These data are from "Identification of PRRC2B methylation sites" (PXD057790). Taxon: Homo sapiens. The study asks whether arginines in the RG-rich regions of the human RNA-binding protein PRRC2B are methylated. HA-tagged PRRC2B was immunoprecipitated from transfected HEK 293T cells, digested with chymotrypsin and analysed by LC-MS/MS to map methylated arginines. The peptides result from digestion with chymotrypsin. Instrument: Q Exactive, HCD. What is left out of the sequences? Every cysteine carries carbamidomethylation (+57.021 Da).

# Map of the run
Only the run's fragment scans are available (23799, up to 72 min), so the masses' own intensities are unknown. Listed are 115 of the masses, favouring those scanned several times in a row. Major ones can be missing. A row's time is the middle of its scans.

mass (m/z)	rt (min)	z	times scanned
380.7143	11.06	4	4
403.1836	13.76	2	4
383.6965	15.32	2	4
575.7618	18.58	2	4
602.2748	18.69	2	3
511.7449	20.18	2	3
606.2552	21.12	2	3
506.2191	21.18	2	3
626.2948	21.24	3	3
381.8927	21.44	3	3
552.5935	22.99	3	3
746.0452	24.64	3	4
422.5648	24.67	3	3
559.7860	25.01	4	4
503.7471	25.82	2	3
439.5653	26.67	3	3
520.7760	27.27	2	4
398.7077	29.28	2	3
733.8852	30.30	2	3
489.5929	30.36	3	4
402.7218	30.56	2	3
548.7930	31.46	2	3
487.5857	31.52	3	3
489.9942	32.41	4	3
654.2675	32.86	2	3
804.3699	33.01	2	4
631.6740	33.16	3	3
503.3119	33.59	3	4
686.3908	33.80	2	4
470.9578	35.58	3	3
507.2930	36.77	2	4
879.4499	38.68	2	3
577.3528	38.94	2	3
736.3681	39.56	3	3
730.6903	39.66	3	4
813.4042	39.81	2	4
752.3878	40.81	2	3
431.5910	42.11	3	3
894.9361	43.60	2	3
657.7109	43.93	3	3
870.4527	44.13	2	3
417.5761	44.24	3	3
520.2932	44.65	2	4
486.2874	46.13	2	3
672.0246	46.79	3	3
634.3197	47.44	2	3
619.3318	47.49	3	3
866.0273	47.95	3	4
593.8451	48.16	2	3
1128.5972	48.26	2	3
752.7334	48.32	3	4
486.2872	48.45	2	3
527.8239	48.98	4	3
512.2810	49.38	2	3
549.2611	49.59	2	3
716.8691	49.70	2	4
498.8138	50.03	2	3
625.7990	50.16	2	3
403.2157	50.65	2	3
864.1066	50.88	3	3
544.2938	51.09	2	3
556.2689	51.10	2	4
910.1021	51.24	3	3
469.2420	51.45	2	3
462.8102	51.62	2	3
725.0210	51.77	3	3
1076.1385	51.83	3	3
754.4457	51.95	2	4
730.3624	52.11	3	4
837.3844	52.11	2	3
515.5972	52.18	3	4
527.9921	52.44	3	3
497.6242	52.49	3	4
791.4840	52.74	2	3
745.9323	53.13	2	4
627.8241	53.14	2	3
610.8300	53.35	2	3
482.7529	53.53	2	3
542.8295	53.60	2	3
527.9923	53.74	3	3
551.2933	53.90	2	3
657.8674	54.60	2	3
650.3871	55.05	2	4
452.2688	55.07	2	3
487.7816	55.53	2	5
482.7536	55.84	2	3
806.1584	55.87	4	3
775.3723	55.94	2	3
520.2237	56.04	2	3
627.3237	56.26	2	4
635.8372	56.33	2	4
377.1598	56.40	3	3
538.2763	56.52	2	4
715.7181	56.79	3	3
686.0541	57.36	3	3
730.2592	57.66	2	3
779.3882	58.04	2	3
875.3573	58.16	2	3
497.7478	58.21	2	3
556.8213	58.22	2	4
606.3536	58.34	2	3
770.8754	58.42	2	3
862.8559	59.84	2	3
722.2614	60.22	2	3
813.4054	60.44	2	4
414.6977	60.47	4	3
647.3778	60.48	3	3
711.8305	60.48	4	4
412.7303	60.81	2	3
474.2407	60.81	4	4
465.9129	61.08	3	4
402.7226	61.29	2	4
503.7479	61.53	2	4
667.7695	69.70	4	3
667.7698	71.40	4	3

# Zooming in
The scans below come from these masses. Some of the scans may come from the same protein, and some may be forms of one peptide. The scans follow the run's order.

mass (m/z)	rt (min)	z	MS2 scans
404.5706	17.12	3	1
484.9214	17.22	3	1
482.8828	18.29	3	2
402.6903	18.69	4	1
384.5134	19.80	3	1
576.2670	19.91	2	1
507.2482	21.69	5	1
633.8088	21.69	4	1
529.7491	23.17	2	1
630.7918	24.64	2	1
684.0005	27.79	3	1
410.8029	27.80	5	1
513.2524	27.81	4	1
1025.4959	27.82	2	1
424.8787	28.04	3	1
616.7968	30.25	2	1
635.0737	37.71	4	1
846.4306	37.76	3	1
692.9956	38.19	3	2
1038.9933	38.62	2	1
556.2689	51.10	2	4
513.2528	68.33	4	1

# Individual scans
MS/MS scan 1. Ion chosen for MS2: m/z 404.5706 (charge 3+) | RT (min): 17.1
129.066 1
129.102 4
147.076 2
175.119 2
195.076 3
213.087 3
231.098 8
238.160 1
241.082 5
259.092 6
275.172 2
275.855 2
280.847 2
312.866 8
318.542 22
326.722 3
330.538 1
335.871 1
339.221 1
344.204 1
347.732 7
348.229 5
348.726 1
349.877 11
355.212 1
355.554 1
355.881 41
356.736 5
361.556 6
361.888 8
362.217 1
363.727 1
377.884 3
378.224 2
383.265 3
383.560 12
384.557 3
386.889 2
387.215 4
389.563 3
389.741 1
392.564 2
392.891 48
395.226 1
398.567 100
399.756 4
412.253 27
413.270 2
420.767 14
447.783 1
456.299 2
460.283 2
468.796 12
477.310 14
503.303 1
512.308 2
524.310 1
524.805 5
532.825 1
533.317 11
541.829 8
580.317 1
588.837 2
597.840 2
Peak annotations: 147.076 (y(1) +Q) | 420.767 (y(6)(2+)) | 280.847 (y(6)(3+)) | 477.310 (y(7)(2+) +L) | 318.542 (y(7)(3+)) | 541.829 (y(8)(2+) +E) | 361.556 (y(8)(3+)) | 259.092 (b(2) +EE) | 533.317 (b(8)(2+)) | 129.066 (y(1)-H2O) | 363.727 (y(5)-NH3(2+)) | 412.253 (y(6)-NH3(2+)) | 468.796 (y(7)-NH3(2+)) | 532.825 (y(8)-H2O(2+)) | 241.082 (b(2)-H2O) | 524.310 (b(8)-H2O(2+)) | 524.805 (b(8)-NH3(2+)) | 231.098 (a(2)) | 398.567 (parent-H2O(3+)) | 361.888 (y(8)(3+) 13C)
Top hit: EELPKRRRQ - highly likely, 90% or EEIPKRRRQ - less likely, 5%

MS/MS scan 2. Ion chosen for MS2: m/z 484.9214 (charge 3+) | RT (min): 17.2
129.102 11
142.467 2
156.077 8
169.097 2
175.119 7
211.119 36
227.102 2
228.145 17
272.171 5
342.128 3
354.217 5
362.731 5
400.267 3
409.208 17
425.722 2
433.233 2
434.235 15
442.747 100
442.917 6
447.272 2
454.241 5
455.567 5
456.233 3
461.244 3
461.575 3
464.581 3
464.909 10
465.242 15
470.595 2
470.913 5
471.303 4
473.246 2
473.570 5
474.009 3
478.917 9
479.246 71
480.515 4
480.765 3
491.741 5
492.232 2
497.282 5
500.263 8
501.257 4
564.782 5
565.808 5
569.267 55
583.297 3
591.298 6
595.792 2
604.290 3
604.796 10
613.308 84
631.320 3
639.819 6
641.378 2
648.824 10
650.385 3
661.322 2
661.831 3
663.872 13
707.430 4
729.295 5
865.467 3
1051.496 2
Peak annotations: 175.119 (y(1) +R) | 272.171 (y(2) +P) | 400.267 (y(3) +K) | 471.303 (y(4) +A) | 362.731 (y(6)(2+) +PR) | 442.747 (y(7)(2+) +C) | 500.263 (y(8)(2+) +D) | 564.782 (y(9)(2+) +E) | 613.308 (y(10)(2+) +P) | 409.208 (y(10)(3+)) | 461.244 (y(11)(3+) +R) | 228.145 (b(2) +AR) | 454.241 (b(4) +PE) | 569.267 (b(5) +D) | 729.295 (b(6) +C) | 591.298 (b(10)(2+)) | 639.819 (b(11)(2+) +P) | 707.430 (y(6)-NH3) | 354.217 (y(6)-NH3(2+)) | 434.235 (y(7)-NH3(2+)) | 604.796 (y(10)-NH3(2+)) | 211.119 (b(2)-NH3) | 478.917 (parent-H2O(3+)) | 479.246 (parent-NH3(3+)) | 227.102 (internal PE) | 342.128 (internal PED) | 461.575 (y(11)(3+) 13C)
Top hit: ARPEDCPRAKPR - almost certain, 99%

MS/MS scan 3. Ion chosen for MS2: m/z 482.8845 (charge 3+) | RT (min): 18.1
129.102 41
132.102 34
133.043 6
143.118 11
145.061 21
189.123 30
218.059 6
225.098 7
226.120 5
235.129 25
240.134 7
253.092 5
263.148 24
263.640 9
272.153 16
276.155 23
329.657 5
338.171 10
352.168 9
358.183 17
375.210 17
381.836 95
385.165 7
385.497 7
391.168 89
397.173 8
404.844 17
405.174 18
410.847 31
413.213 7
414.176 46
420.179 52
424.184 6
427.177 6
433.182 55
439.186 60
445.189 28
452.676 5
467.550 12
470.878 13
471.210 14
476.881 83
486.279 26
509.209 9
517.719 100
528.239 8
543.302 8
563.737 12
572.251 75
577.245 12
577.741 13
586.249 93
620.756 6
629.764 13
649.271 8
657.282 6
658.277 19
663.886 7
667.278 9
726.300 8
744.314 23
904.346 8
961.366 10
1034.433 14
Peak annotations: 132.102 (y(1) +L) | 189.123 (y(2) +G) | 276.155 (y(3) +S) | 413.213 (y(4) +H) | 528.239 (y(5) +D) | 657.282 (y(6) +E) | 744.314 (y(7) +S) | 904.346 (y(8) +C) | 452.676 (y(8)(2+)) | 961.366 (y(9) +G) | 358.183 (b(3) +RSN) | 486.279 (b(4) +K) | 543.302 (b(5) +G) | 272.153 (b(5)(2+)) | 352.168 (b(6)(2+) +C) | 1034.433 (b(9) +SED) | 517.719 (b(9)(2+)) | 586.249 (b(10)(2+) +H) | 629.764 (b(11)(2+) +S) | 658.277 (b(12)(2+) +G) | 726.300 (y(7)-H2O) | 235.129 (b(4)-NH3(2+)) | 263.148 (b(5)-H2O(2+)) | 263.640 (b(5)-NH3(2+)) | 509.209 (b(9)-NH3(2+)) | 577.245 (b(10)-H2O(2+)) | 577.741 (b(10)-NH3(2+)) | 620.756 (b(11)-H2O(2+)) | 649.271 (b(12)-H2O(2+)) | 476.881 (parent-H2O(3+)) | 145.061 (internal SG) | 218.059 (internal GC) | 225.098 (internal HS) | 253.092 (internal DH) | 433.182 (internal KGCS) | 133.043 (C(cam) immonium)
Top hit: RSNKGCSEDHSGL - almost certain, 99%

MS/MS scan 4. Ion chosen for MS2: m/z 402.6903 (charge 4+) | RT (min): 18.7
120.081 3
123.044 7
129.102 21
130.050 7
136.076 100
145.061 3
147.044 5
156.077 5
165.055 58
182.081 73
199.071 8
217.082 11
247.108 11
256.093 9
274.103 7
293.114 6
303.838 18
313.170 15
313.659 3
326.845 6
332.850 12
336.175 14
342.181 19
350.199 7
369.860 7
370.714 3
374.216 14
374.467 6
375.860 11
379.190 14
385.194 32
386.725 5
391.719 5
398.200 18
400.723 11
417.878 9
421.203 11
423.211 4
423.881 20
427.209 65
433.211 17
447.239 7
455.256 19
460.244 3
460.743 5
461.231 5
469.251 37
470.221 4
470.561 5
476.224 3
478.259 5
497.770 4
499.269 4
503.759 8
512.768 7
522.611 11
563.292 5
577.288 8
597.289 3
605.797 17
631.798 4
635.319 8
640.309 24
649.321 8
Peak annotations: 182.081 (y(1) +Y) | 350.199 (b(6)(2+)) | 400.723 (b(7)(2+) +T) | 469.251 (b(8)(2+) +H) | 313.170 (b(8)(3+)) | 512.768 (b(9)(2+) +S) | 342.181 (b(9)(3+)) | 577.288 (b(10)(2+) +E) | 385.194 (b(10)(3+)) | 605.797 (b(11)(2+) +G) | 649.321 (b(12)(2+) +S) | 433.211 (b(12)(3+)) | 476.224 (b(13)(3+) +E) | 293.114 (y(2)-H2O) | 391.719 (b(7)-H2O(2+)) | 460.244 (b(8)-H2O(2+)) | 460.743 (b(8)-NH3(2+)) | 503.759 (b(9)-H2O(2+)) | 597.289 (b(11)-NH3(2+)) | 640.309 (b(12)-H2O(2+)) | 145.061 (internal GS) | 199.071 (internal SE-H2O) | 217.082 (internal SE) | 256.093 (internal SEG-H2O) | 274.103 (internal SEG) | 136.076 (Y immonium)
Top hit: RRVASETHSEGSEY - almost certain, 99%

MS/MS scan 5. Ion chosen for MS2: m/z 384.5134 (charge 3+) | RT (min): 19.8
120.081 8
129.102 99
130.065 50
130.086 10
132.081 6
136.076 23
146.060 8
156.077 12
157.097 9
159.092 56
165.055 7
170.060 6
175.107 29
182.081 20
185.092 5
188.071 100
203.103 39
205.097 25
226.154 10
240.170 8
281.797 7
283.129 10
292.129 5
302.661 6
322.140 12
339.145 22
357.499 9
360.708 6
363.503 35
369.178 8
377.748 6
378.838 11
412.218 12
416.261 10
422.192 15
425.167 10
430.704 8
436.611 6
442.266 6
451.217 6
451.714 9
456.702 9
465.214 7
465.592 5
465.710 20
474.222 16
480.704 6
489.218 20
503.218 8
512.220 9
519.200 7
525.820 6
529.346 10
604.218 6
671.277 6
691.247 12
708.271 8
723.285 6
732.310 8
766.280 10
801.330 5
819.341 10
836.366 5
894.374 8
Peak annotations: 205.097 (y(1) +W) | 292.129 (y(2) +S) | 723.285 (y(5) +CRD) | 512.220 (y(8)(2+) +KGD) | 129.102 (b(2)(2+) +KK) | 430.704 (b(7)(2+)) | 474.222 (b(8)(2+) +S) | 503.218 (y(8)-H2O(2+)) | 240.170 (b(2)-NH3) | 412.218 (b(4)-NH3) | 422.192 (b(7)-NH3(2+)) | 465.214 (b(8)-H2O(2+)) | 465.710 (b(8)-NH3(2+)) | 378.838 (parent-NH3(3+)) | 519.200 (internal CRDS) | 159.092 (W immonium)
Top hit: KKGDCRDSW - almost certain, 99%

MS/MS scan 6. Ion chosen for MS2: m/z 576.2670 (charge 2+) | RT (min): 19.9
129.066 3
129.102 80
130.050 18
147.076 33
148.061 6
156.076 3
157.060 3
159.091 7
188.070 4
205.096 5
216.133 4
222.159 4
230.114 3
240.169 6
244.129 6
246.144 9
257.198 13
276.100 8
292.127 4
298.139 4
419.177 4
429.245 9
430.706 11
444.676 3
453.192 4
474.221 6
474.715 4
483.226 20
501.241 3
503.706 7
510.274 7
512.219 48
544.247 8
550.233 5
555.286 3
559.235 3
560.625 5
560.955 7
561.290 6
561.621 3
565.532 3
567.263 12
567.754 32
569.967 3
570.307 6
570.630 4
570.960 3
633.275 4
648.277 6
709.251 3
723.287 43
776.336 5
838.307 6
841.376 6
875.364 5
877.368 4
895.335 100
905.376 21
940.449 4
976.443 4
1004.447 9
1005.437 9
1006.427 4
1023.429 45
The same neutral mass as scan 5, at another charge and at about the same time. Recurring here: scan 5's b(7)(2+), b(8)(2+), y(1), y(2), y(5) and y(8)(2+).
Peak annotations: 205.096 (y(1) +W) | 292.127 (y(2) +S) | 723.287 (y(5) +CRD) | 838.307 (y(6) +D) | 895.335 (y(7) +G) | 1023.429 (y(8) +K) | 512.219 (y(8)(2+)) | 257.198 (b(2) +KK) | 429.245 (b(4) +GD) | 430.706 (b(7)(2+) +CRD) | 474.221 (b(8)(2+) +S) | 503.706 (y(8)-NH3(2+)) | 240.169 (b(2)-NH3) | 567.263 (parent-H2O(2+)) | 567.754 (parent-NH3(2+)) | 159.091 (W immonium)
Top hit: KKGDCRDSW - almost certain, 99%

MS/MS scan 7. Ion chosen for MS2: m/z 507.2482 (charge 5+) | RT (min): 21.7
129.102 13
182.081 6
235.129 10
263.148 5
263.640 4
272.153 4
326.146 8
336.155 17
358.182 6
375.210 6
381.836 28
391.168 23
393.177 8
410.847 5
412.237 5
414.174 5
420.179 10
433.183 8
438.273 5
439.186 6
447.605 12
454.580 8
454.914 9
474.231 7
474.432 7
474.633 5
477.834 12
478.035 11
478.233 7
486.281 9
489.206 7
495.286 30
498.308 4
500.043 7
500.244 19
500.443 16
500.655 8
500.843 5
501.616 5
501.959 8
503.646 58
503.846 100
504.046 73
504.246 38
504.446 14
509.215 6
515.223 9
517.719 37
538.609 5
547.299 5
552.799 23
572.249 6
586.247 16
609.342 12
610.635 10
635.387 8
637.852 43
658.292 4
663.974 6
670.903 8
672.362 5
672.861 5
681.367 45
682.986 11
Against scan 3, the neutral mass is about 1085.57 Da heavier. Shared peaks include scan 3's b(3), b(4), b(5)(2+), b(9)(2+) and b(10)(2+).
Peak annotations: 547.299 (y(5)) | 495.286 (y(9)(2+)) | 552.799 (y(10)(2+) +D) | 609.342 (y(11)(2+) +L) | 637.852 (y(12)(2+) +G) | 681.367 (y(13)(2+) +S) | 454.580 (y(13)(3+)) | 538.609 (y(15)(3+) +DH) | 610.635 (y(17)(3+) +SE) | 663.974 (y(18)(3+) +C) | 682.986 (y(19)(3+) +G) | 358.182 (b(3) +RSN) | 486.281 (b(4) +K) | 272.153 (b(5)(2+) +G) | 517.719 (b(9)(2+)) | 586.247 (b(10)(2+) +H) | 391.168 (b(10)(3+)) | 420.179 (b(11)(3+) +S) | 439.186 (b(12)(3+) +G) | 515.223 (b(14)(3+) +LD) | 672.362 (y(13)-H2O(2+)) | 672.861 (y(13)-NH3(2+)) | 235.129 (b(4)-NH3(2+)) | 263.148 (b(5)-H2O(2+)) | 263.640 (b(5)-NH3(2+)) | 503.646 (parent-H2O(5+)) | 503.846 (parent-NH3(5+)) | 433.183 (internal KGCS) | 454.914 (y(13)(3+) 13C) | 504.046 (parent-NH3(5+) 13C) | 504.246 (parent-NH3(5+) 13C2) | 504.446 (parent-NH3(5+) 13C3)
Top hit: RSNKGCSEDHSGLDAKSRGPRAF - almost certain, 99%

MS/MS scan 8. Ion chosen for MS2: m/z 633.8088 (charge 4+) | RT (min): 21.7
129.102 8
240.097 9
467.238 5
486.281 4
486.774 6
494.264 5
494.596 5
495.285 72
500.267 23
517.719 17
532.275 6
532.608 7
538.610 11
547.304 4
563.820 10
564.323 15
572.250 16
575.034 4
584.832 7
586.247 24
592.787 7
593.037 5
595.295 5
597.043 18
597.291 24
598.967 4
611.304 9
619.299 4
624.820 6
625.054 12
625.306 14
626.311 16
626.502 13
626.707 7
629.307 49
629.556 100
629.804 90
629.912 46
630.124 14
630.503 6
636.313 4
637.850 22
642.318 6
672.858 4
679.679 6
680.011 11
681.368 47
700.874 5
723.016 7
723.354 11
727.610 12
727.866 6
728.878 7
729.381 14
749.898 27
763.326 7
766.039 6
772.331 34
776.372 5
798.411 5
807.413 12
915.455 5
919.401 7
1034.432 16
The same neutral mass as scan 7, in a different charge state and at about the same time. The peaks in common include that scan's b(4), b(9)(2+), b(10)(2+), y(5), y(9)(2+), y(12)(2+), y(13)(2+) and y(15)(3+).
Peak annotations: 547.304 (y(5)) | 495.285 (y(9)(2+)) | 637.850 (y(12)(2+) +GLD) | 681.368 (y(13)(2+) +S) | 749.898 (y(14)(2+) +H) | 500.267 (y(14)(3+)) | 807.413 (y(15)(2+) +D) | 538.610 (y(15)(3+)) | 915.455 (y(17)(2+) +SE) | 486.281 (b(4)) | 919.401 (b(8)) | 1034.432 (b(9) +D) | 517.719 (b(9)(2+)) | 586.247 (b(10)(2+) +H) | 772.331 (b(14)(2+)) | 766.039 (b(21)(3+)) | 486.774 (y(9)-NH3(2+)) | 672.858 (y(13)-NH3(2+)) | 798.411 (y(15)-H2O(2+)) | 763.326 (b(14)-H2O(2+)) | 629.307 (parent-H2O(4+)) | 629.556 (parent-NH3(4+)) | 629.804 (parent-NH3(4+) 13C)
Top hit: RSNKGCSEDHSGLDAKSRGPRAF - highly likely, 90%

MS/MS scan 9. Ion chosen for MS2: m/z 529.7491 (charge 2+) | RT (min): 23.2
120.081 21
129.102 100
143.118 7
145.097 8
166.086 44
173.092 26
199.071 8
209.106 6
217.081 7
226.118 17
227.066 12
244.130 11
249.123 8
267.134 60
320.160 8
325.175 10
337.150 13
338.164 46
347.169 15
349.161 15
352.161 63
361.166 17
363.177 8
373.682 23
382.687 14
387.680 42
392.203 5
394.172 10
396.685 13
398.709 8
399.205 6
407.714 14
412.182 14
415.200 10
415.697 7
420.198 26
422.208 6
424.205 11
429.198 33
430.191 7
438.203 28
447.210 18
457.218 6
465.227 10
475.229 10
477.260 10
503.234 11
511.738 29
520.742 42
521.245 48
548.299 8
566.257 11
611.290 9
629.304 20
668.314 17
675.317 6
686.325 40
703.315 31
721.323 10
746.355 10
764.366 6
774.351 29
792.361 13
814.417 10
Peak annotations: 166.086 (y(1) +F) | 267.134 (y(2) +T) | 475.229 (y(4) +HA) | 629.304 (y(6) +PG) | 686.325 (y(7) +G) | 814.417 (y(8) +K) | 407.714 (y(8)(2+)) | 465.227 (y(9)(2+) +D) | 430.191 (b(4)) | 721.323 (b(7) +PGH) | 361.166 (b(7)(2+)) | 792.361 (b(8) +A) | 396.685 (b(8)(2+)) | 447.210 (b(9)(2+) +T) | 249.123 (y(2)-H2O) | 320.160 (y(3)-H2O) | 457.218 (y(4)-H2O) | 611.290 (y(6)-H2O) | 668.314 (y(7)-H2O) | 398.709 (y(8)-H2O(2+)) | 399.205 (y(8)-NH3(2+)) | 227.066 (b(2)-H2O) | 412.182 (b(4)-H2O) | 566.257 (b(6)-H2O) | 703.315 (b(7)-H2O) | 352.161 (b(7)-H2O(2+)) | 774.351 (b(8)-H2O) | 387.680 (b(8)-H2O(2+)) | 438.203 (b(9)-H2O(2+)) | 217.081 (a(2)) | 764.366 (a(8)) | 520.742 (parent-H2O(2+)) | 145.097 (internal AT-CO) | 173.092 (internal AT) | 244.130 (internal DK) | 349.161 (internal GPGH) | 363.177 (internal PGHA) | 120.081 (F immonium) | 521.245 (parent-H2O(2+) 13C)
Top hit: EDKGPGHATF - almost certain, 99%

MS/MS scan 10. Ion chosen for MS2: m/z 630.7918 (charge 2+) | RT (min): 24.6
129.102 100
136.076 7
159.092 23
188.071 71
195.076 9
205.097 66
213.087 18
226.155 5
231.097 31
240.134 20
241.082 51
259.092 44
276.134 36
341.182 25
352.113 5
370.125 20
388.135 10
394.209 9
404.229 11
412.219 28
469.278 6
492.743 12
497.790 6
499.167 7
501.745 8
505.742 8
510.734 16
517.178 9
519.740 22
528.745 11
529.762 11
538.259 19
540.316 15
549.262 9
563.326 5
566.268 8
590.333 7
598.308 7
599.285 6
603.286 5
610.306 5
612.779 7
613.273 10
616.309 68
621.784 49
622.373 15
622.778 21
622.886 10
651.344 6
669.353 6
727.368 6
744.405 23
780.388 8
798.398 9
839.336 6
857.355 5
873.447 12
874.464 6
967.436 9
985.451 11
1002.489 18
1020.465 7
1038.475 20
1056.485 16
Peak annotations: 205.097 (y(1) +W) | 276.134 (y(2) +A) | 404.229 (y(3) +K) | 616.309 (y(5) +PD) | 744.405 (y(6) +K) | 873.447 (y(7) +E) | 1002.489 (y(8) +E) | 501.745 (y(8)(2+)) | 566.268 (y(9)(2+) +E) | 259.092 (b(2) +EE) | 388.135 (b(3) +E) | 517.178 (b(4) +E) | 857.355 (b(7) +KPD) | 985.451 (b(8) +K) | 1056.485 (b(9) +A) | 528.745 (b(9)(2+)) | 599.285 (y(5)-NH3) | 492.743 (y(8)-H2O(2+)) | 241.082 (b(2)-H2O) | 370.125 (b(3)-H2O) | 499.167 (b(4)-H2O) | 839.336 (b(7)-H2O) | 967.436 (b(8)-H2O) | 1038.475 (b(9)-H2O) | 519.740 (b(9)-H2O(2+)) | 231.097 (a(2)) | 621.784 (parent-H2O(2+)) | 213.087 (internal PD) | 226.155 (internal KP) | 341.182 (internal KPD) | 412.219 (internal PDKA) | 469.278 (internal KPDK) | 159.092 (W immonium)
Top hit: EEEEKPDKAW - almost certain, 99%

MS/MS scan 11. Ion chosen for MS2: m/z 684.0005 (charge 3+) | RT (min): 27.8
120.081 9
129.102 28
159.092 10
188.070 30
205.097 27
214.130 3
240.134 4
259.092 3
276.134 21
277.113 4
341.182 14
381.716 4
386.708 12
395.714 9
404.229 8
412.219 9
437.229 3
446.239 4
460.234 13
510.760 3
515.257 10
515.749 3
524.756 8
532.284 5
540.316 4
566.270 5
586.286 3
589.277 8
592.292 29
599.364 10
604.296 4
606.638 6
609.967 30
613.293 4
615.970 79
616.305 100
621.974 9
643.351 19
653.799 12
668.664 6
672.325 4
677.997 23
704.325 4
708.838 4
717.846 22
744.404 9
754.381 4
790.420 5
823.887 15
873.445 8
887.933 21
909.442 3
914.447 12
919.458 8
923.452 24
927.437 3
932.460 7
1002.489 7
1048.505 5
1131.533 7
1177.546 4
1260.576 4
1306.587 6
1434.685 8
Against scan 10, this peptide measures about 789.41 Da heavier. Shared peaks include scan 10's y(1), y(2), y(3), y(5), y(6), y(7), y(8) and y(9)(2+). Shifted by that mass, divided by the ion's charge: scan 10's b(2) to 1048.505 (b(9) here), b(3) to 1177.546 (b(10) here), b(4) to 1306.587 (b(11) here), b(9)(2+) to 923.452 (b(16)(2+) here).
Peak annotations: 205.097 (y(1) +W) | 276.134 (y(2) +A) | 404.229 (y(3) +K) | 616.305 (y(5) +PD) | 744.404 (y(6) +K) | 873.445 (y(7) +E) | 437.229 (y(7)(2+)) | 1002.489 (y(8) +E) | 1131.533 (y(9) +E) | 566.270 (y(9)(2+)) | 1260.576 (y(10) +E) | 704.325 (y(11)(2+) +F) | 214.130 (b(2) +GR) | 515.257 (b(5) +EAT) | 643.351 (b(6) +K) | 790.420 (b(7) +F) | 395.714 (b(7)(2+)) | 919.458 (b(8) +E) | 460.234 (b(8)(2+)) | 1048.505 (b(9) +E) | 524.756 (b(9)(2+)) | 1177.546 (b(10) +E) | 589.277 (b(10)(2+)) | 1306.587 (b(11) +E) | 653.799 (b(11)(2+)) | 1434.685 (b(12) +K) | 717.846 (b(12)(2+)) | 823.887 (b(14)(2+) +PD) | 887.933 (b(15)(2+) +K) | 923.452 (b(16)(2+) +A) | 386.708 (b(7)-H2O(2+)) | 515.749 (b(9)-H2O(2+)) | 708.838 (b(12)-H2O(2+)) | 914.447 (b(16)-H2O(2+)) | 677.997 (parent-H2O(3+)) | 259.092 (internal EE) | 341.182 (internal KPD) | 412.219 (internal PDKA) | 120.081 (F immonium) | 159.092 (W immonium)
Top hit: GREATKFEEEEKPDKAW - almost certain, 99%

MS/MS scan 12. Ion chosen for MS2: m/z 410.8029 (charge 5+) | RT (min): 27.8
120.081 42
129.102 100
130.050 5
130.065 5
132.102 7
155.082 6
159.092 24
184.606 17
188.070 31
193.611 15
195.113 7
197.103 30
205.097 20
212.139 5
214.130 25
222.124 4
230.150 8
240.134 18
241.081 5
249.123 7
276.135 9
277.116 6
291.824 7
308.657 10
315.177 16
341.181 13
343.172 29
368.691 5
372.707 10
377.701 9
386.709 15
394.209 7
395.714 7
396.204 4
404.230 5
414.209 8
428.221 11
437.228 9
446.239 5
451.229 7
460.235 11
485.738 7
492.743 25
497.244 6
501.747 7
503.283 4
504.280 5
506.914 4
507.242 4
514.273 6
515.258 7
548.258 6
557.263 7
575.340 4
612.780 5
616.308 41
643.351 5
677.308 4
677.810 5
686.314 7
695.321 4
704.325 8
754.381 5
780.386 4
The same neutral mass as scan 11, at another charge and at about the same time. Shared peaks include scan 11's b(7)(2+), b(8)(2+), y(1), y(2), y(3), y(5), y(7)(2+) and y(11)(2+).
Peak annotations: 205.097 (y(1) +W) | 276.135 (y(2) +A) | 404.230 (y(3) +K) | 616.308 (y(5) +PD) | 308.657 (y(5)(2+)) | 372.707 (y(6)(2+) +K) | 437.228 (y(7)(2+) +E) | 291.824 (y(7)(3+)) | 501.747 (y(8)(2+) +E) | 704.325 (y(11)(2+) +FEE) | 214.130 (b(2) +GR) | 343.172 (b(3) +E) | 414.209 (b(4) +A) | 515.258 (b(5) +T) | 643.351 (b(6) +K) | 395.714 (b(7)(2+) +F) | 460.235 (b(8)(2+) +E) | 428.221 (y(7)-H2O(2+)) | 492.743 (y(8)-H2O(2+)) | 557.263 (y(9)-H2O(2+)) | 695.321 (y(11)-H2O(2+)) | 197.103 (b(2)-NH3) | 497.244 (b(5)-H2O) | 386.709 (b(7)-H2O(2+)) | 451.229 (b(8)-H2O(2+)) | 315.177 (a(3)) | 212.139 (internal TK-H2O) | 230.150 (internal TK) | 249.123 (internal FE-CO) | 277.116 (internal FE) | 341.181 (internal KPD) | 120.081 (F immonium) | 159.092 (W immonium)
Top hit: GREATKFEEEEKPDKAW - almost certain, 99%

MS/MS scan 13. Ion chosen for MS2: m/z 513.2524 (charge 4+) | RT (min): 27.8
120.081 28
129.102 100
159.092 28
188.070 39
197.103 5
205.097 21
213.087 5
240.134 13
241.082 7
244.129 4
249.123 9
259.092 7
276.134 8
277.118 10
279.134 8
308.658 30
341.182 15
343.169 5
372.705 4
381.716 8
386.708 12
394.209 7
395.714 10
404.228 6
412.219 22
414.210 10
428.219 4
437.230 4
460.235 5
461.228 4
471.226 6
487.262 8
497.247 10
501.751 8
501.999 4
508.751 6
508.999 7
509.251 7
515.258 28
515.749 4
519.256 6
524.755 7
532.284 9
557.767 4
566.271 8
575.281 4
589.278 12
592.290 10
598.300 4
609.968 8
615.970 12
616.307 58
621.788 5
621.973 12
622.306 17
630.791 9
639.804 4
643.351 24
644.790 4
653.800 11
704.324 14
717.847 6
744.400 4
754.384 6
Same neutral mass as scan 11, in a different charge state and at about the same time. Recurring here: that scan's y(1), y(2), y(3), y(5), y(6), y(7)(2+), y(9)(2+) and y(11)(2+).
Peak annotations: 205.097 (y(1) +W) | 276.134 (y(2) +A) | 404.228 (y(3) +K) | 519.256 (y(4) +D) | 616.307 (y(5) +P) | 308.658 (y(5)(2+)) | 744.400 (y(6) +K) | 372.705 (y(6)(2+)) | 437.230 (y(7)(2+) +E) | 501.751 (y(8)(2+) +E) | 566.271 (y(9)(2+) +E) | 630.791 (y(10)(2+) +E) | 704.324 (y(11)(2+) +F) | 343.169 (b(3) +GRE) | 414.210 (b(4) +A) | 515.258 (b(5) +T) | 643.351 (b(6) +K) | 395.714 (b(7)(2+) +F) | 460.235 (b(8)(2+) +E) | 524.755 (b(9)(2+) +E) | 589.278 (b(10)(2+) +E) | 653.800 (b(11)(2+) +E) | 717.847 (b(12)(2+) +K) | 592.290 (b(15)(3+) +PDK) | 615.970 (b(16)(3+) +A) | 598.300 (y(5)-H2O) | 428.219 (y(7)-H2O(2+)) | 621.788 (y(10)-H2O(2+)) | 197.103 (b(2)-NH3) | 497.247 (b(5)-H2O) | 386.708 (b(7)-H2O(2+)) | 515.749 (b(9)-H2O(2+)) | 644.790 (b(11)-H2O(2+)) | 487.262 (a(5)) | 508.751 (parent-H2O(4+)) | 508.999 (parent-NH3(4+)) | 213.087 (internal PD) | 241.082 (internal EE-H2O) | 244.129 (internal DK) | 249.123 (internal FE-CO) | 259.092 (internal EE) | 277.118 (internal FE) | 341.182 (internal KPD) | 412.219 (internal PDKA) | 120.081 (F immonium) | 159.092 (W immonium) | 509.251 (parent-NH3(4+) 13C)
Top hit: GREATKFEEEEKPDKAW - almost certain, 99%

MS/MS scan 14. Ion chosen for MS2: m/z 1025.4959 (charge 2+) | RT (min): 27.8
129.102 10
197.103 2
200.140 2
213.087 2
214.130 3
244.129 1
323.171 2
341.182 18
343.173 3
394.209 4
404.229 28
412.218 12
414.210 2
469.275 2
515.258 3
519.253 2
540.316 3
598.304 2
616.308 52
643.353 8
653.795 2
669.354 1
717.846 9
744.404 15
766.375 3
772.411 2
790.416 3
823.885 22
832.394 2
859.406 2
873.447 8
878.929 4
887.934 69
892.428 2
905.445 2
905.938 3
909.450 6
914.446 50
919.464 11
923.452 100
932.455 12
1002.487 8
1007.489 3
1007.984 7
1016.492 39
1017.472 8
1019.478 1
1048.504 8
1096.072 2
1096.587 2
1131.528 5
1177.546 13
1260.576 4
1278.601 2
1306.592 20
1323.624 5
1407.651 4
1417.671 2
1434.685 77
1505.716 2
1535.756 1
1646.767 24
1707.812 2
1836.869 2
Same neutral mass as scan 12, at another charge and at about the same time. Shared peaks include that scan's b(2), b(3), b(4), b(5), b(6), y(3) and y(5).
Peak annotations: 404.229 (y(3) +KAW) | 519.253 (y(4) +D) | 616.308 (y(5) +P) | 744.404 (y(6) +K) | 873.447 (y(7) +E) | 1002.487 (y(8) +E) | 1131.528 (y(9) +E) | 1260.576 (y(10) +E) | 1407.651 (y(11) +F) | 1707.812 (y(14) +ATK) | 1836.869 (y(15) +E) | 214.130 (b(2) +GR) | 343.173 (b(3) +E) | 414.210 (b(4) +A) | 515.258 (b(5) +T) | 643.353 (b(6) +K) | 790.416 (b(7) +F) | 919.464 (b(8) +E) | 1048.504 (b(9) +E) | 1177.546 (b(10) +E) | 1306.592 (b(11) +E) | 653.795 (b(11)(2+)) | 1434.685 (b(12) +K) | 717.846 (b(12)(2+)) | 766.375 (b(13)(2+) +P) | 1646.767 (b(14) +D) | 823.885 (b(14)(2+)) | 887.934 (b(15)(2+) +K) | 923.452 (b(16)(2+) +A) | 598.304 (y(5)-H2O) | 197.103 (b(2)-NH3) | 772.411 (b(7)-H2O) | 1417.671 (b(12)-NH3) | 878.929 (b(15)-H2O(2+)) | 914.446 (b(16)-H2O(2+)) | 1278.601 (a(11)) | 1016.492 (parent-H2O(2+)) | 200.140 (internal KA) | 213.087 (internal PD) | 244.129 (internal DK) | 341.182 (internal KPD) | 412.218 (internal PDKA) | 469.275 (internal KPDK)
Top hit: GREATKFEEEEKPDKAW - almost certain, 99%

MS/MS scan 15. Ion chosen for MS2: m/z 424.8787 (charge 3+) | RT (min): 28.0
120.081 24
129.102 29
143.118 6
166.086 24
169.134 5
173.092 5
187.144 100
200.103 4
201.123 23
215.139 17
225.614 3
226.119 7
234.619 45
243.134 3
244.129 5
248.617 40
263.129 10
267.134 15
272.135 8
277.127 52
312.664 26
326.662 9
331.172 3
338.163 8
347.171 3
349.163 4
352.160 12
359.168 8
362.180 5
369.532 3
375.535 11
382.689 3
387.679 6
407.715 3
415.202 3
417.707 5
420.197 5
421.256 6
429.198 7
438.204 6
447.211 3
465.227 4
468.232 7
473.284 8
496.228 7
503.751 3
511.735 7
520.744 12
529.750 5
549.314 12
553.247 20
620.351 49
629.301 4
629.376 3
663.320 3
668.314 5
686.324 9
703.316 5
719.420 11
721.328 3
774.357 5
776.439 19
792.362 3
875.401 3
Compared with scan 9, the neutral mass is about 214.13 Da heavier. Shared peaks include scan 9's y(1), y(2), y(6), y(7), y(8)(2+) and y(9)(2+). Moved by the same mass, divided by the ion's charge: scan 9's b(7)(2+) to 468.232 (b(9)(2+) here), b(8)(2+) to 503.751 (b(10)(2+) here).
Peak annotations: 166.086 (y(1) +F) | 267.134 (y(2) +T) | 629.301 (y(6)) | 686.324 (y(7) +G) | 407.715 (y(8)(2+) +K) | 465.227 (y(9)(2+) +D) | 529.750 (y(10)(2+) +E) | 215.139 (b(2) +TL) | 468.232 (b(9)(2+)) | 503.751 (b(10)(2+) +A) | 668.314 (y(7)-H2O) | 520.744 (y(10)-H2O(2+)) | 187.144 (a(2)) | 349.163 (internal GPGH) | 120.081 (F immonium)
Top hit: TLEDKGPGHATF - almost certain, 99%

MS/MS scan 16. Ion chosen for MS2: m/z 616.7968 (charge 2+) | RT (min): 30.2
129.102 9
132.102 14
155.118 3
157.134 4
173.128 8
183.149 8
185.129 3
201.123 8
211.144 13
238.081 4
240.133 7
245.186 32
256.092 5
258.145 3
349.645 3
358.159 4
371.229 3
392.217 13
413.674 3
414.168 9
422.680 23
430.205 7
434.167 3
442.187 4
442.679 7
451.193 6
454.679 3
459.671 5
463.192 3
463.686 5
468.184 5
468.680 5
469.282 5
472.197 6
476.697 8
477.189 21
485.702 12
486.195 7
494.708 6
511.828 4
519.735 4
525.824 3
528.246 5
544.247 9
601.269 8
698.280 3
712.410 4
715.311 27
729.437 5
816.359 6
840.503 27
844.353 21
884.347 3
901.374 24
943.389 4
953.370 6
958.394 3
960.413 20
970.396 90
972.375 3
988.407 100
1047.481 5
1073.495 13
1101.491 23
Peak annotations: 132.102 (y(1) +L) | 245.186 (y(2) +L) | 430.205 (b(4)) | 544.247 (b(5) +N) | 601.269 (b(6) +G) | 715.311 (b(7) +N) | 358.159 (b(7)(2+)) | 844.353 (b(8) +E) | 422.680 (b(8)(2+)) | 901.374 (b(9) +G) | 451.193 (b(9)(2+)) | 988.407 (b(10) +S) | 494.708 (b(10)(2+)) | 1101.491 (b(11) +L) | 371.229 (y(4)-H2O) | 698.280 (b(7)-NH3) | 349.645 (b(7)-NH3(2+)) | 413.674 (b(8)-H2O(2+)) | 414.168 (b(8)-NH3(2+)) | 884.347 (b(9)-NH3) | 442.187 (b(9)-H2O(2+)) | 442.679 (b(9)-NH3(2+)) | 970.396 (b(10)-H2O) | 485.702 (b(10)-H2O(2+)) | 486.195 (b(10)-NH3(2+)) | 816.359 (a(8)) | 960.413 (a(10)) | 1073.495 (a(11)) | 173.128 (internal SL-CO) | 201.123 (internal SL) | 240.133 (internal GSL-H2O) | 258.145 (internal GSL)
Top hit: RGSENGNEGSLL - almost certain, 99%

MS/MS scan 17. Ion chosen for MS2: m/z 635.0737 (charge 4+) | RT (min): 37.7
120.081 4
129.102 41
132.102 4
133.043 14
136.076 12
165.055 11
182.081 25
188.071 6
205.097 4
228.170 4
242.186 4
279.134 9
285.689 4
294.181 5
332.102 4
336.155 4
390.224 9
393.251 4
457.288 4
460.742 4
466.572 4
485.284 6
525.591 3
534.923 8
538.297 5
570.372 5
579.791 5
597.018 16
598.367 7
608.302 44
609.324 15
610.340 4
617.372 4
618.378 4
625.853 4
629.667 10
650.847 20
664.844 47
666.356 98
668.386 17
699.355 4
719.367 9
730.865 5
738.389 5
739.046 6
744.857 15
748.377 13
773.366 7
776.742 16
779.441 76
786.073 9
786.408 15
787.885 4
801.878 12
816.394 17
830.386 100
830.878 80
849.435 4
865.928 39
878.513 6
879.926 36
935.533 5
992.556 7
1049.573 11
Peak annotations: 182.081 (y(1) +Y) | 538.297 (y(4) +RSI) | 666.356 (y(6) +GA) | 779.441 (y(7) +L) | 390.224 (y(7)(2+)) | 878.513 (y(8) +V) | 935.533 (y(9) +G) | 992.556 (y(10) +G) | 1049.573 (y(11) +G) | 579.791 (b(12)(2+)) | 608.302 (b(13)(2+) +G) | 664.844 (b(14)(2+) +L) | 744.857 (b(15)(2+) +C) | 773.366 (b(16)(2+) +G) | 801.878 (b(17)(2+) +G) | 534.923 (b(17)(3+)) | 830.386 (b(18)(2+) +G) | 879.926 (b(19)(2+) +V) | 719.367 (b(23)(3+)) | 748.377 (b(24)(3+) +S) | 786.073 (b(25)(3+) +I) | 332.102 (internal CGGG) | 120.081 (F immonium) | 133.043 (C(cam) immonium) | 136.076 (Y immonium) | 786.408 (b(25)(3+) 13C)
Top hit: TFRGRPAGGNGSGLCGGGVLGARSIY - almost certain, 99%

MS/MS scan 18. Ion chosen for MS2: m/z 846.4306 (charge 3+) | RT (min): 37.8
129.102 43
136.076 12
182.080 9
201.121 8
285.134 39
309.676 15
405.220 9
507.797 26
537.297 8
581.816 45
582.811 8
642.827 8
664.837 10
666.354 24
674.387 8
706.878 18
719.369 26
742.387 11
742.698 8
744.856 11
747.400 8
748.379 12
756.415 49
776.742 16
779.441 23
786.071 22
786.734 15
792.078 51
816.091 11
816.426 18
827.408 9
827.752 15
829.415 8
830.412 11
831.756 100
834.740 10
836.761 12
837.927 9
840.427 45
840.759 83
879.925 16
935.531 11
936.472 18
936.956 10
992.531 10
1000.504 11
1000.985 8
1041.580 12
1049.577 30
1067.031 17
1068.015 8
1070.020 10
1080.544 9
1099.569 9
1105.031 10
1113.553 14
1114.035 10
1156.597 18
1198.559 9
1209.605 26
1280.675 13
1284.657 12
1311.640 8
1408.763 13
Same neutral mass as scan 17, in a different charge state and at about the same time. Shared peaks include that scan's b(14)(2+), b(15)(2+), b(19)(2+), y(1), y(6), y(7), y(9) and y(11).
Peak annotations: 182.080 (y(1) +Y) | 666.354 (y(6)) | 779.441 (y(7) +L) | 935.531 (y(9) +GV) | 1049.577 (y(11) +GG) | 1209.605 (y(12) +C) | 1067.031 (y(23)(2+)) | 405.220 (b(3) +TFR) | 309.676 (b(5)(2+) +GR) | 664.837 (b(14)(2+)) | 744.856 (b(15)(2+) +C) | 879.925 (b(19)(2+)) | 936.472 (b(20)(2+) +L) | 1000.504 (b(22)(2+) +GA) | 1198.559 (b(13)-NH3) | 1311.640 (b(14)-NH3) | 1070.020 (b(23)-NH3(2+)) | 1113.553 (b(24)-NH3(2+)) | 840.427 (parent-H2O(3+)) | 840.759 (parent-NH3(3+)) | 136.076 (Y immonium)
Top hit: TFRGRPAGGNGSGLCGGGVLGARSIY - highly likely, 90%
Likely also present: FHKTVSDLIDQKVY, charge 2, m/z 846.95; its peaks: 285.134 (b(2)) | 1156.597 (b(10)) | 1280.675 (y(11)) | 1284.657 (b(11)) | 1408.763 (y(12))

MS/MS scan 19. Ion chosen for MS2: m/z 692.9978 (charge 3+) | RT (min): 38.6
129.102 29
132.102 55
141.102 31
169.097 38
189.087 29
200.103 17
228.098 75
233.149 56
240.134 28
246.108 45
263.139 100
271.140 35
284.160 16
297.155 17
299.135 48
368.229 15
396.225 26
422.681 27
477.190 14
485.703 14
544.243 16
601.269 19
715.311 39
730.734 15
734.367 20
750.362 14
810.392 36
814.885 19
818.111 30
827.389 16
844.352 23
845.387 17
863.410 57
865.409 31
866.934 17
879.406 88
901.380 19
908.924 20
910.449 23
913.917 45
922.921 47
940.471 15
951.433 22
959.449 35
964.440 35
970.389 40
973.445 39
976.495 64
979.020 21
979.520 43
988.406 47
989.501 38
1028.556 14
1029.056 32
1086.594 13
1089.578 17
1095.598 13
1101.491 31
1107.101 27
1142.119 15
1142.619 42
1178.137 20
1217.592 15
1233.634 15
Relative to scan 16, the neutral mass is about 844.39 Da heavier. The peaks in common include that scan's b(6), b(7), b(8), b(8)(2+), b(9), b(10), b(11) and y(1). Moved by the same mass: scan 16's y(2) to 1089.578 (y(9) here).
Peak annotations: 132.102 (y(1) +L) | 233.149 (y(2) +T) | 734.367 (y(6)) | 863.410 (y(7) +E) | 976.495 (y(8) +L) | 1089.578 (y(9) +L) | 1233.634 (y(11) +GS) | 544.243 (b(5)) | 601.269 (b(6) +G) | 715.311 (b(7) +N) | 844.352 (b(8) +E) | 422.681 (b(8)(2+)) | 901.380 (b(9) +G) | 988.406 (b(10) +S) | 1101.491 (b(11) +L) | 750.362 (b(14)(2+) +LER) | 814.885 (b(15)(2+) +E) | 879.406 (b(16)(2+) +E) | 922.921 (b(17)(2+) +S) | 973.445 (b(18)(2+) +T) | 970.389 (b(10)-H2O) | 485.703 (b(10)-H2O(2+)) | 913.917 (b(17)-H2O(2+)) | 964.440 (b(18)-H2O(2+)) | 189.087 (internal ST)
Top hit: RGSENGNEGSLLEREESTL - almost certain, 99%

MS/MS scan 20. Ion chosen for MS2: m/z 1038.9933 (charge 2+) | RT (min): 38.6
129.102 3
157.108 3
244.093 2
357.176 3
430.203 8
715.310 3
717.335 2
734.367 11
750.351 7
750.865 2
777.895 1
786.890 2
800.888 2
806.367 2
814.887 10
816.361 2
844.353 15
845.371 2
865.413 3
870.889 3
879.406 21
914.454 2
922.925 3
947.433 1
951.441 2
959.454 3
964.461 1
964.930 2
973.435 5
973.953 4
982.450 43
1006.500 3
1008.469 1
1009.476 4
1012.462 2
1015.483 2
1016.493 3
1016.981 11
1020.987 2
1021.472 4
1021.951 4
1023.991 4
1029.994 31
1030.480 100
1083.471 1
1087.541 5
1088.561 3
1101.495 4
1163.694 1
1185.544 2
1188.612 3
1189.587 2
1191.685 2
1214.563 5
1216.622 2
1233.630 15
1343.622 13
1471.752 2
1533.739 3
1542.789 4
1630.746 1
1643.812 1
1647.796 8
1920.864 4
The same neutral mass as scan 19, in a different charge state and at about the same time. Shared peaks include that scan's b(11), b(14)(2+), b(15)(2+), b(16)(2+), b(17)(2+), b(18)(2+), y(6) and y(11).
Peak annotations: 734.367 (y(6)) | 1233.630 (y(11)) | 1533.739 (y(14) +GNE) | 1647.796 (y(15) +N) | 1920.864 (y(18) +GSE) | 430.203 (b(4)) | 715.310 (b(7) +NGN) | 844.353 (b(8) +E) | 1101.495 (b(11) +GSL) | 1214.563 (b(12) +L) | 1343.622 (b(13) +E) | 750.351 (b(14)(2+) +R) | 814.887 (b(15)(2+) +E) | 879.406 (b(16)(2+) +E) | 922.925 (b(17)(2+) +S) | 973.435 (b(18)(2+) +T) | 717.335 (y(6)-NH3) | 959.454 (y(8)-NH3) | 1216.622 (y(11)-NH3) | 1630.746 (y(15)-NH3) | 1083.471 (b(11)-H2O) | 806.367 (b(15)-NH3(2+)) | 870.889 (b(16)-NH3(2+)) | 964.930 (b(18)-NH3(2+)) | 816.361 (a(8)) | 1029.994 (parent-H2O(2+)) | 1030.480 (parent-NH3(2+)) | 244.093 (internal EN)
Top hit: RGSENGNEGSLLEREESTL - almost certain, 99%

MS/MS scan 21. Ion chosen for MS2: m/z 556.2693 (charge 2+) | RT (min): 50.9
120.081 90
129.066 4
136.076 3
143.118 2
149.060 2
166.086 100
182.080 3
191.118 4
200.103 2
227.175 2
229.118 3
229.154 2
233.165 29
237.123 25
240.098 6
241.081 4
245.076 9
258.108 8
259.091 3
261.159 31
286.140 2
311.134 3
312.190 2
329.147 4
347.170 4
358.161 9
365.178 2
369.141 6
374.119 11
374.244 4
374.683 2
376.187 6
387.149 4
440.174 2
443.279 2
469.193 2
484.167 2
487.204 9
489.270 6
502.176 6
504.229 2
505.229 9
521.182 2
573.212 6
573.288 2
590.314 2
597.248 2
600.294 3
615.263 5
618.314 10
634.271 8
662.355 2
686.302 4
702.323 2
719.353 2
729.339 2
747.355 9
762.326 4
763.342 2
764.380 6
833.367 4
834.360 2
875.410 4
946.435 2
Peak annotations: 166.086 (y(1) +F) | 237.123 (y(2) +A) | 365.178 (y(3) +Q) | 261.159 (b(2) +IF) | 374.244 (b(3) +I) | 489.270 (b(4) +D) | 618.314 (b(5) +E) | 747.355 (b(6) +E) | 875.410 (b(7) +Q) | 347.170 (y(3)-H2O) | 833.367 (y(7)-H2O) | 729.339 (b(6)-H2O) | 233.165 (a(2)) | 590.314 (a(5)) | 200.103 (internal QA) | 229.118 (internal ID) | 240.098 (internal EQ-H2O) | 241.081 (internal EE-H2O) | 245.076 (internal DE) | 258.108 (internal EQ) | 259.091 (internal EE) | 311.134 (internal EQA-H2O) | 329.147 (internal EQA) | 358.161 (internal IDE) | 369.141 (internal EEQ-H2O) | 374.119 (internal DEE) | 376.187 (internal FID) | 387.149 (internal EEQ) | 487.204 (internal IDEE) | 502.176 (internal DEEQ) | 505.229 (internal FIDE) | 120.081 (F immonium)
Top hit: IFIDEEQAF - almost certain, 98%

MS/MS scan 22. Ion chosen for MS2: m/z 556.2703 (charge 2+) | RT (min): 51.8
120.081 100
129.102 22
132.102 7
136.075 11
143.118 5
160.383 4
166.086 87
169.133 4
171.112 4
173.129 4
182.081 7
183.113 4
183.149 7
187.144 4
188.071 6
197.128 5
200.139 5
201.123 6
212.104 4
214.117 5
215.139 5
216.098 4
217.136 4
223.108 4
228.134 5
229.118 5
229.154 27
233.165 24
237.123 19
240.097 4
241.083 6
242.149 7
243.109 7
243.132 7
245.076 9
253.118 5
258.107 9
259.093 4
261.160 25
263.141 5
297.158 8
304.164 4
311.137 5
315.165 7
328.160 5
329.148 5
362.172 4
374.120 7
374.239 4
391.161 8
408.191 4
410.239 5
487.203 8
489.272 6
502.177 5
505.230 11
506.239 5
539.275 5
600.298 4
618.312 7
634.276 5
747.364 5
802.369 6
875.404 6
Same precursor as scan 21. Recurring here: scan 21's b(2), b(3), b(4), b(5), b(6), b(7), y(1) and y(2).
Peak annotations: 166.086 (y(1) +F) | 237.123 (y(2) +A) | 261.160 (b(2) +IF) | 374.239 (b(3) +I) | 489.272 (b(4) +D) | 618.312 (b(5) +E) | 747.364 (b(6) +E) | 875.404 (b(7) +Q) | 600.298 (b(5)-H2O) | 233.165 (a(2)) | 201.123 (internal ID-CO) | 229.118 (internal ID) | 240.097 (internal EQ-H2O) | 241.083 (internal EE-H2O) | 245.076 (internal DE) | 258.107 (internal EQ) | 259.093 (internal EE) | 374.120 (internal DEE) | 487.203 (internal IDEE) | 502.177 (internal DEEQ) | 505.230 (internal FIDE) | 120.081 (F immonium)
Top hit: IFIDEEQAF - almost certain, 98%

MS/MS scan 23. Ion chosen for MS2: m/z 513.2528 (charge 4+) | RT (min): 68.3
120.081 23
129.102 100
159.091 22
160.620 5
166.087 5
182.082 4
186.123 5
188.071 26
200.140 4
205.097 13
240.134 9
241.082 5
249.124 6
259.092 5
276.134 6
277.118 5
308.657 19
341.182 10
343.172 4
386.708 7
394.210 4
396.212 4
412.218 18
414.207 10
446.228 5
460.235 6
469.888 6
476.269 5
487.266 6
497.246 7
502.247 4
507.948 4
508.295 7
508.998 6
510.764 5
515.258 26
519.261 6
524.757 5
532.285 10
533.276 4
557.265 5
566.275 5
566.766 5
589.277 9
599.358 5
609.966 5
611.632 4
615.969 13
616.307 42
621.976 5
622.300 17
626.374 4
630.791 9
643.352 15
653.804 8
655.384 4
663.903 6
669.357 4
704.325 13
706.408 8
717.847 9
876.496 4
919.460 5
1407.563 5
The same precursor as scan 13, but 41 min later. The peaks in common include that scan's y(1), y(2), y(4), y(5), y(5)(2+), y(9)(2+), y(10)(2+) and y(11)(2+).
Peak annotations: 205.097 (y(1) +W) | 276.134 (y(2) +A) | 519.261 (y(4) +DK) | 616.307 (y(5) +P) | 308.657 (y(5)(2+)) | 566.275 (y(9)(2+)) | 630.791 (y(10)(2+) +E) | 704.325 (y(11)(2+) +F) | 469.888 (y(11)(3+)) | 343.172 (b(3) +GRE) | 414.207 (b(4) +A) | 515.258 (b(5) +T) | 643.352 (b(6) +K) | 919.460 (b(8) +FE) | 460.235 (b(8)(2+)) | 524.757 (b(9)(2+) +E) | 589.277 (b(10)(2+) +E) | 653.804 (b(11)(2+) +E) | 717.847 (b(12)(2+) +K) | 615.969 (b(16)(3+)) | 557.265 (y(9)-H2O(2+)) | 497.246 (b(5)-H2O) | 249.124 (b(5)-H2O(2+)) | 386.708 (b(7)-H2O(2+)) | 487.266 (a(5)) | 508.998 (parent-NH3(4+)) | 200.140 (internal KA) | 241.082 (internal EE-H2O) | 259.092 (internal EE) | 277.118 (internal FE) | 341.182 (internal KPD) | 412.218 (internal PDKA) | 120.081 (F immonium) | 159.091 (W immonium)
Top hit: GREATKFEEEEKPDKAW - almost certain, 99%

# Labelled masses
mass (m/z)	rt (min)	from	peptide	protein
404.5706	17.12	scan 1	EELPKRRRQ	PRRC2B (or a close relative)
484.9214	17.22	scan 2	ARPEDCPRAKPR	PRRC2B
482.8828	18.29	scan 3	RSNKGCSEDHSGL	PRRC2B
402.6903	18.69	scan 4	RRVASETHSEGSEY	PRRC2B
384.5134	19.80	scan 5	KKGDCRDSW	PRRC2B
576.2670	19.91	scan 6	KKGDCRDSW	PRRC2B
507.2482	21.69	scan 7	RSNKGCSEDHSGLDAKSRGPRAF	PRRC2B
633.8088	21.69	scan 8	RSNKGCSEDHSGLDAKSRGPRAF	PRRC2B
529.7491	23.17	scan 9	EDKGPGHATF	PRRC2B
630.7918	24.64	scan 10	EEEEKPDKAW	PRRC2B
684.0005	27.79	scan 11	GREATKFEEEEKPDKAW	PRRC2B
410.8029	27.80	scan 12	GREATKFEEEEKPDKAW	PRRC2B
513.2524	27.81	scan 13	GREATKFEEEEKPDKAW	PRRC2B
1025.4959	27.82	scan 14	GREATKFEEEEKPDKAW	PRRC2B
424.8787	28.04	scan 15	TLEDKGPGHATF	PRRC2B
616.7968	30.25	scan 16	RGSENGNEGSLL	PRRC2B
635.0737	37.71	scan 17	TFRGRPAGGNGSGLCGGGVLGARSIY	PRRC2B
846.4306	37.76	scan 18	TFRGRPAGGNGSGLCGGGVLGARSIY	PRRC2B
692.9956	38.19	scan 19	RGSENGNEGSLLEREESTL	PRRC2B
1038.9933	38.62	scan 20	RGSENGNEGSLLEREESTL	PRRC2B
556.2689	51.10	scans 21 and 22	IFIDEEQAF	PRRC2B
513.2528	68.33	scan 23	GREATKFEEEEKPDKAW	PRRC2B

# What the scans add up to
- Scans 1, 2, 3, 4, 5, 6, 7, 8, 9, 10, 11, 12, 13, 14, 15, 16, 17, 18, 19, 20, 21, 22 and 23: 14 peptides of Protein PRRC2B (PRRC2B, Q5JSZ5). These scans cover residues 1002-1030, 1050-1058, 1075-1100 and 1116-1201 of its 2229 residues. 1 of the peptides could also come from a close relative.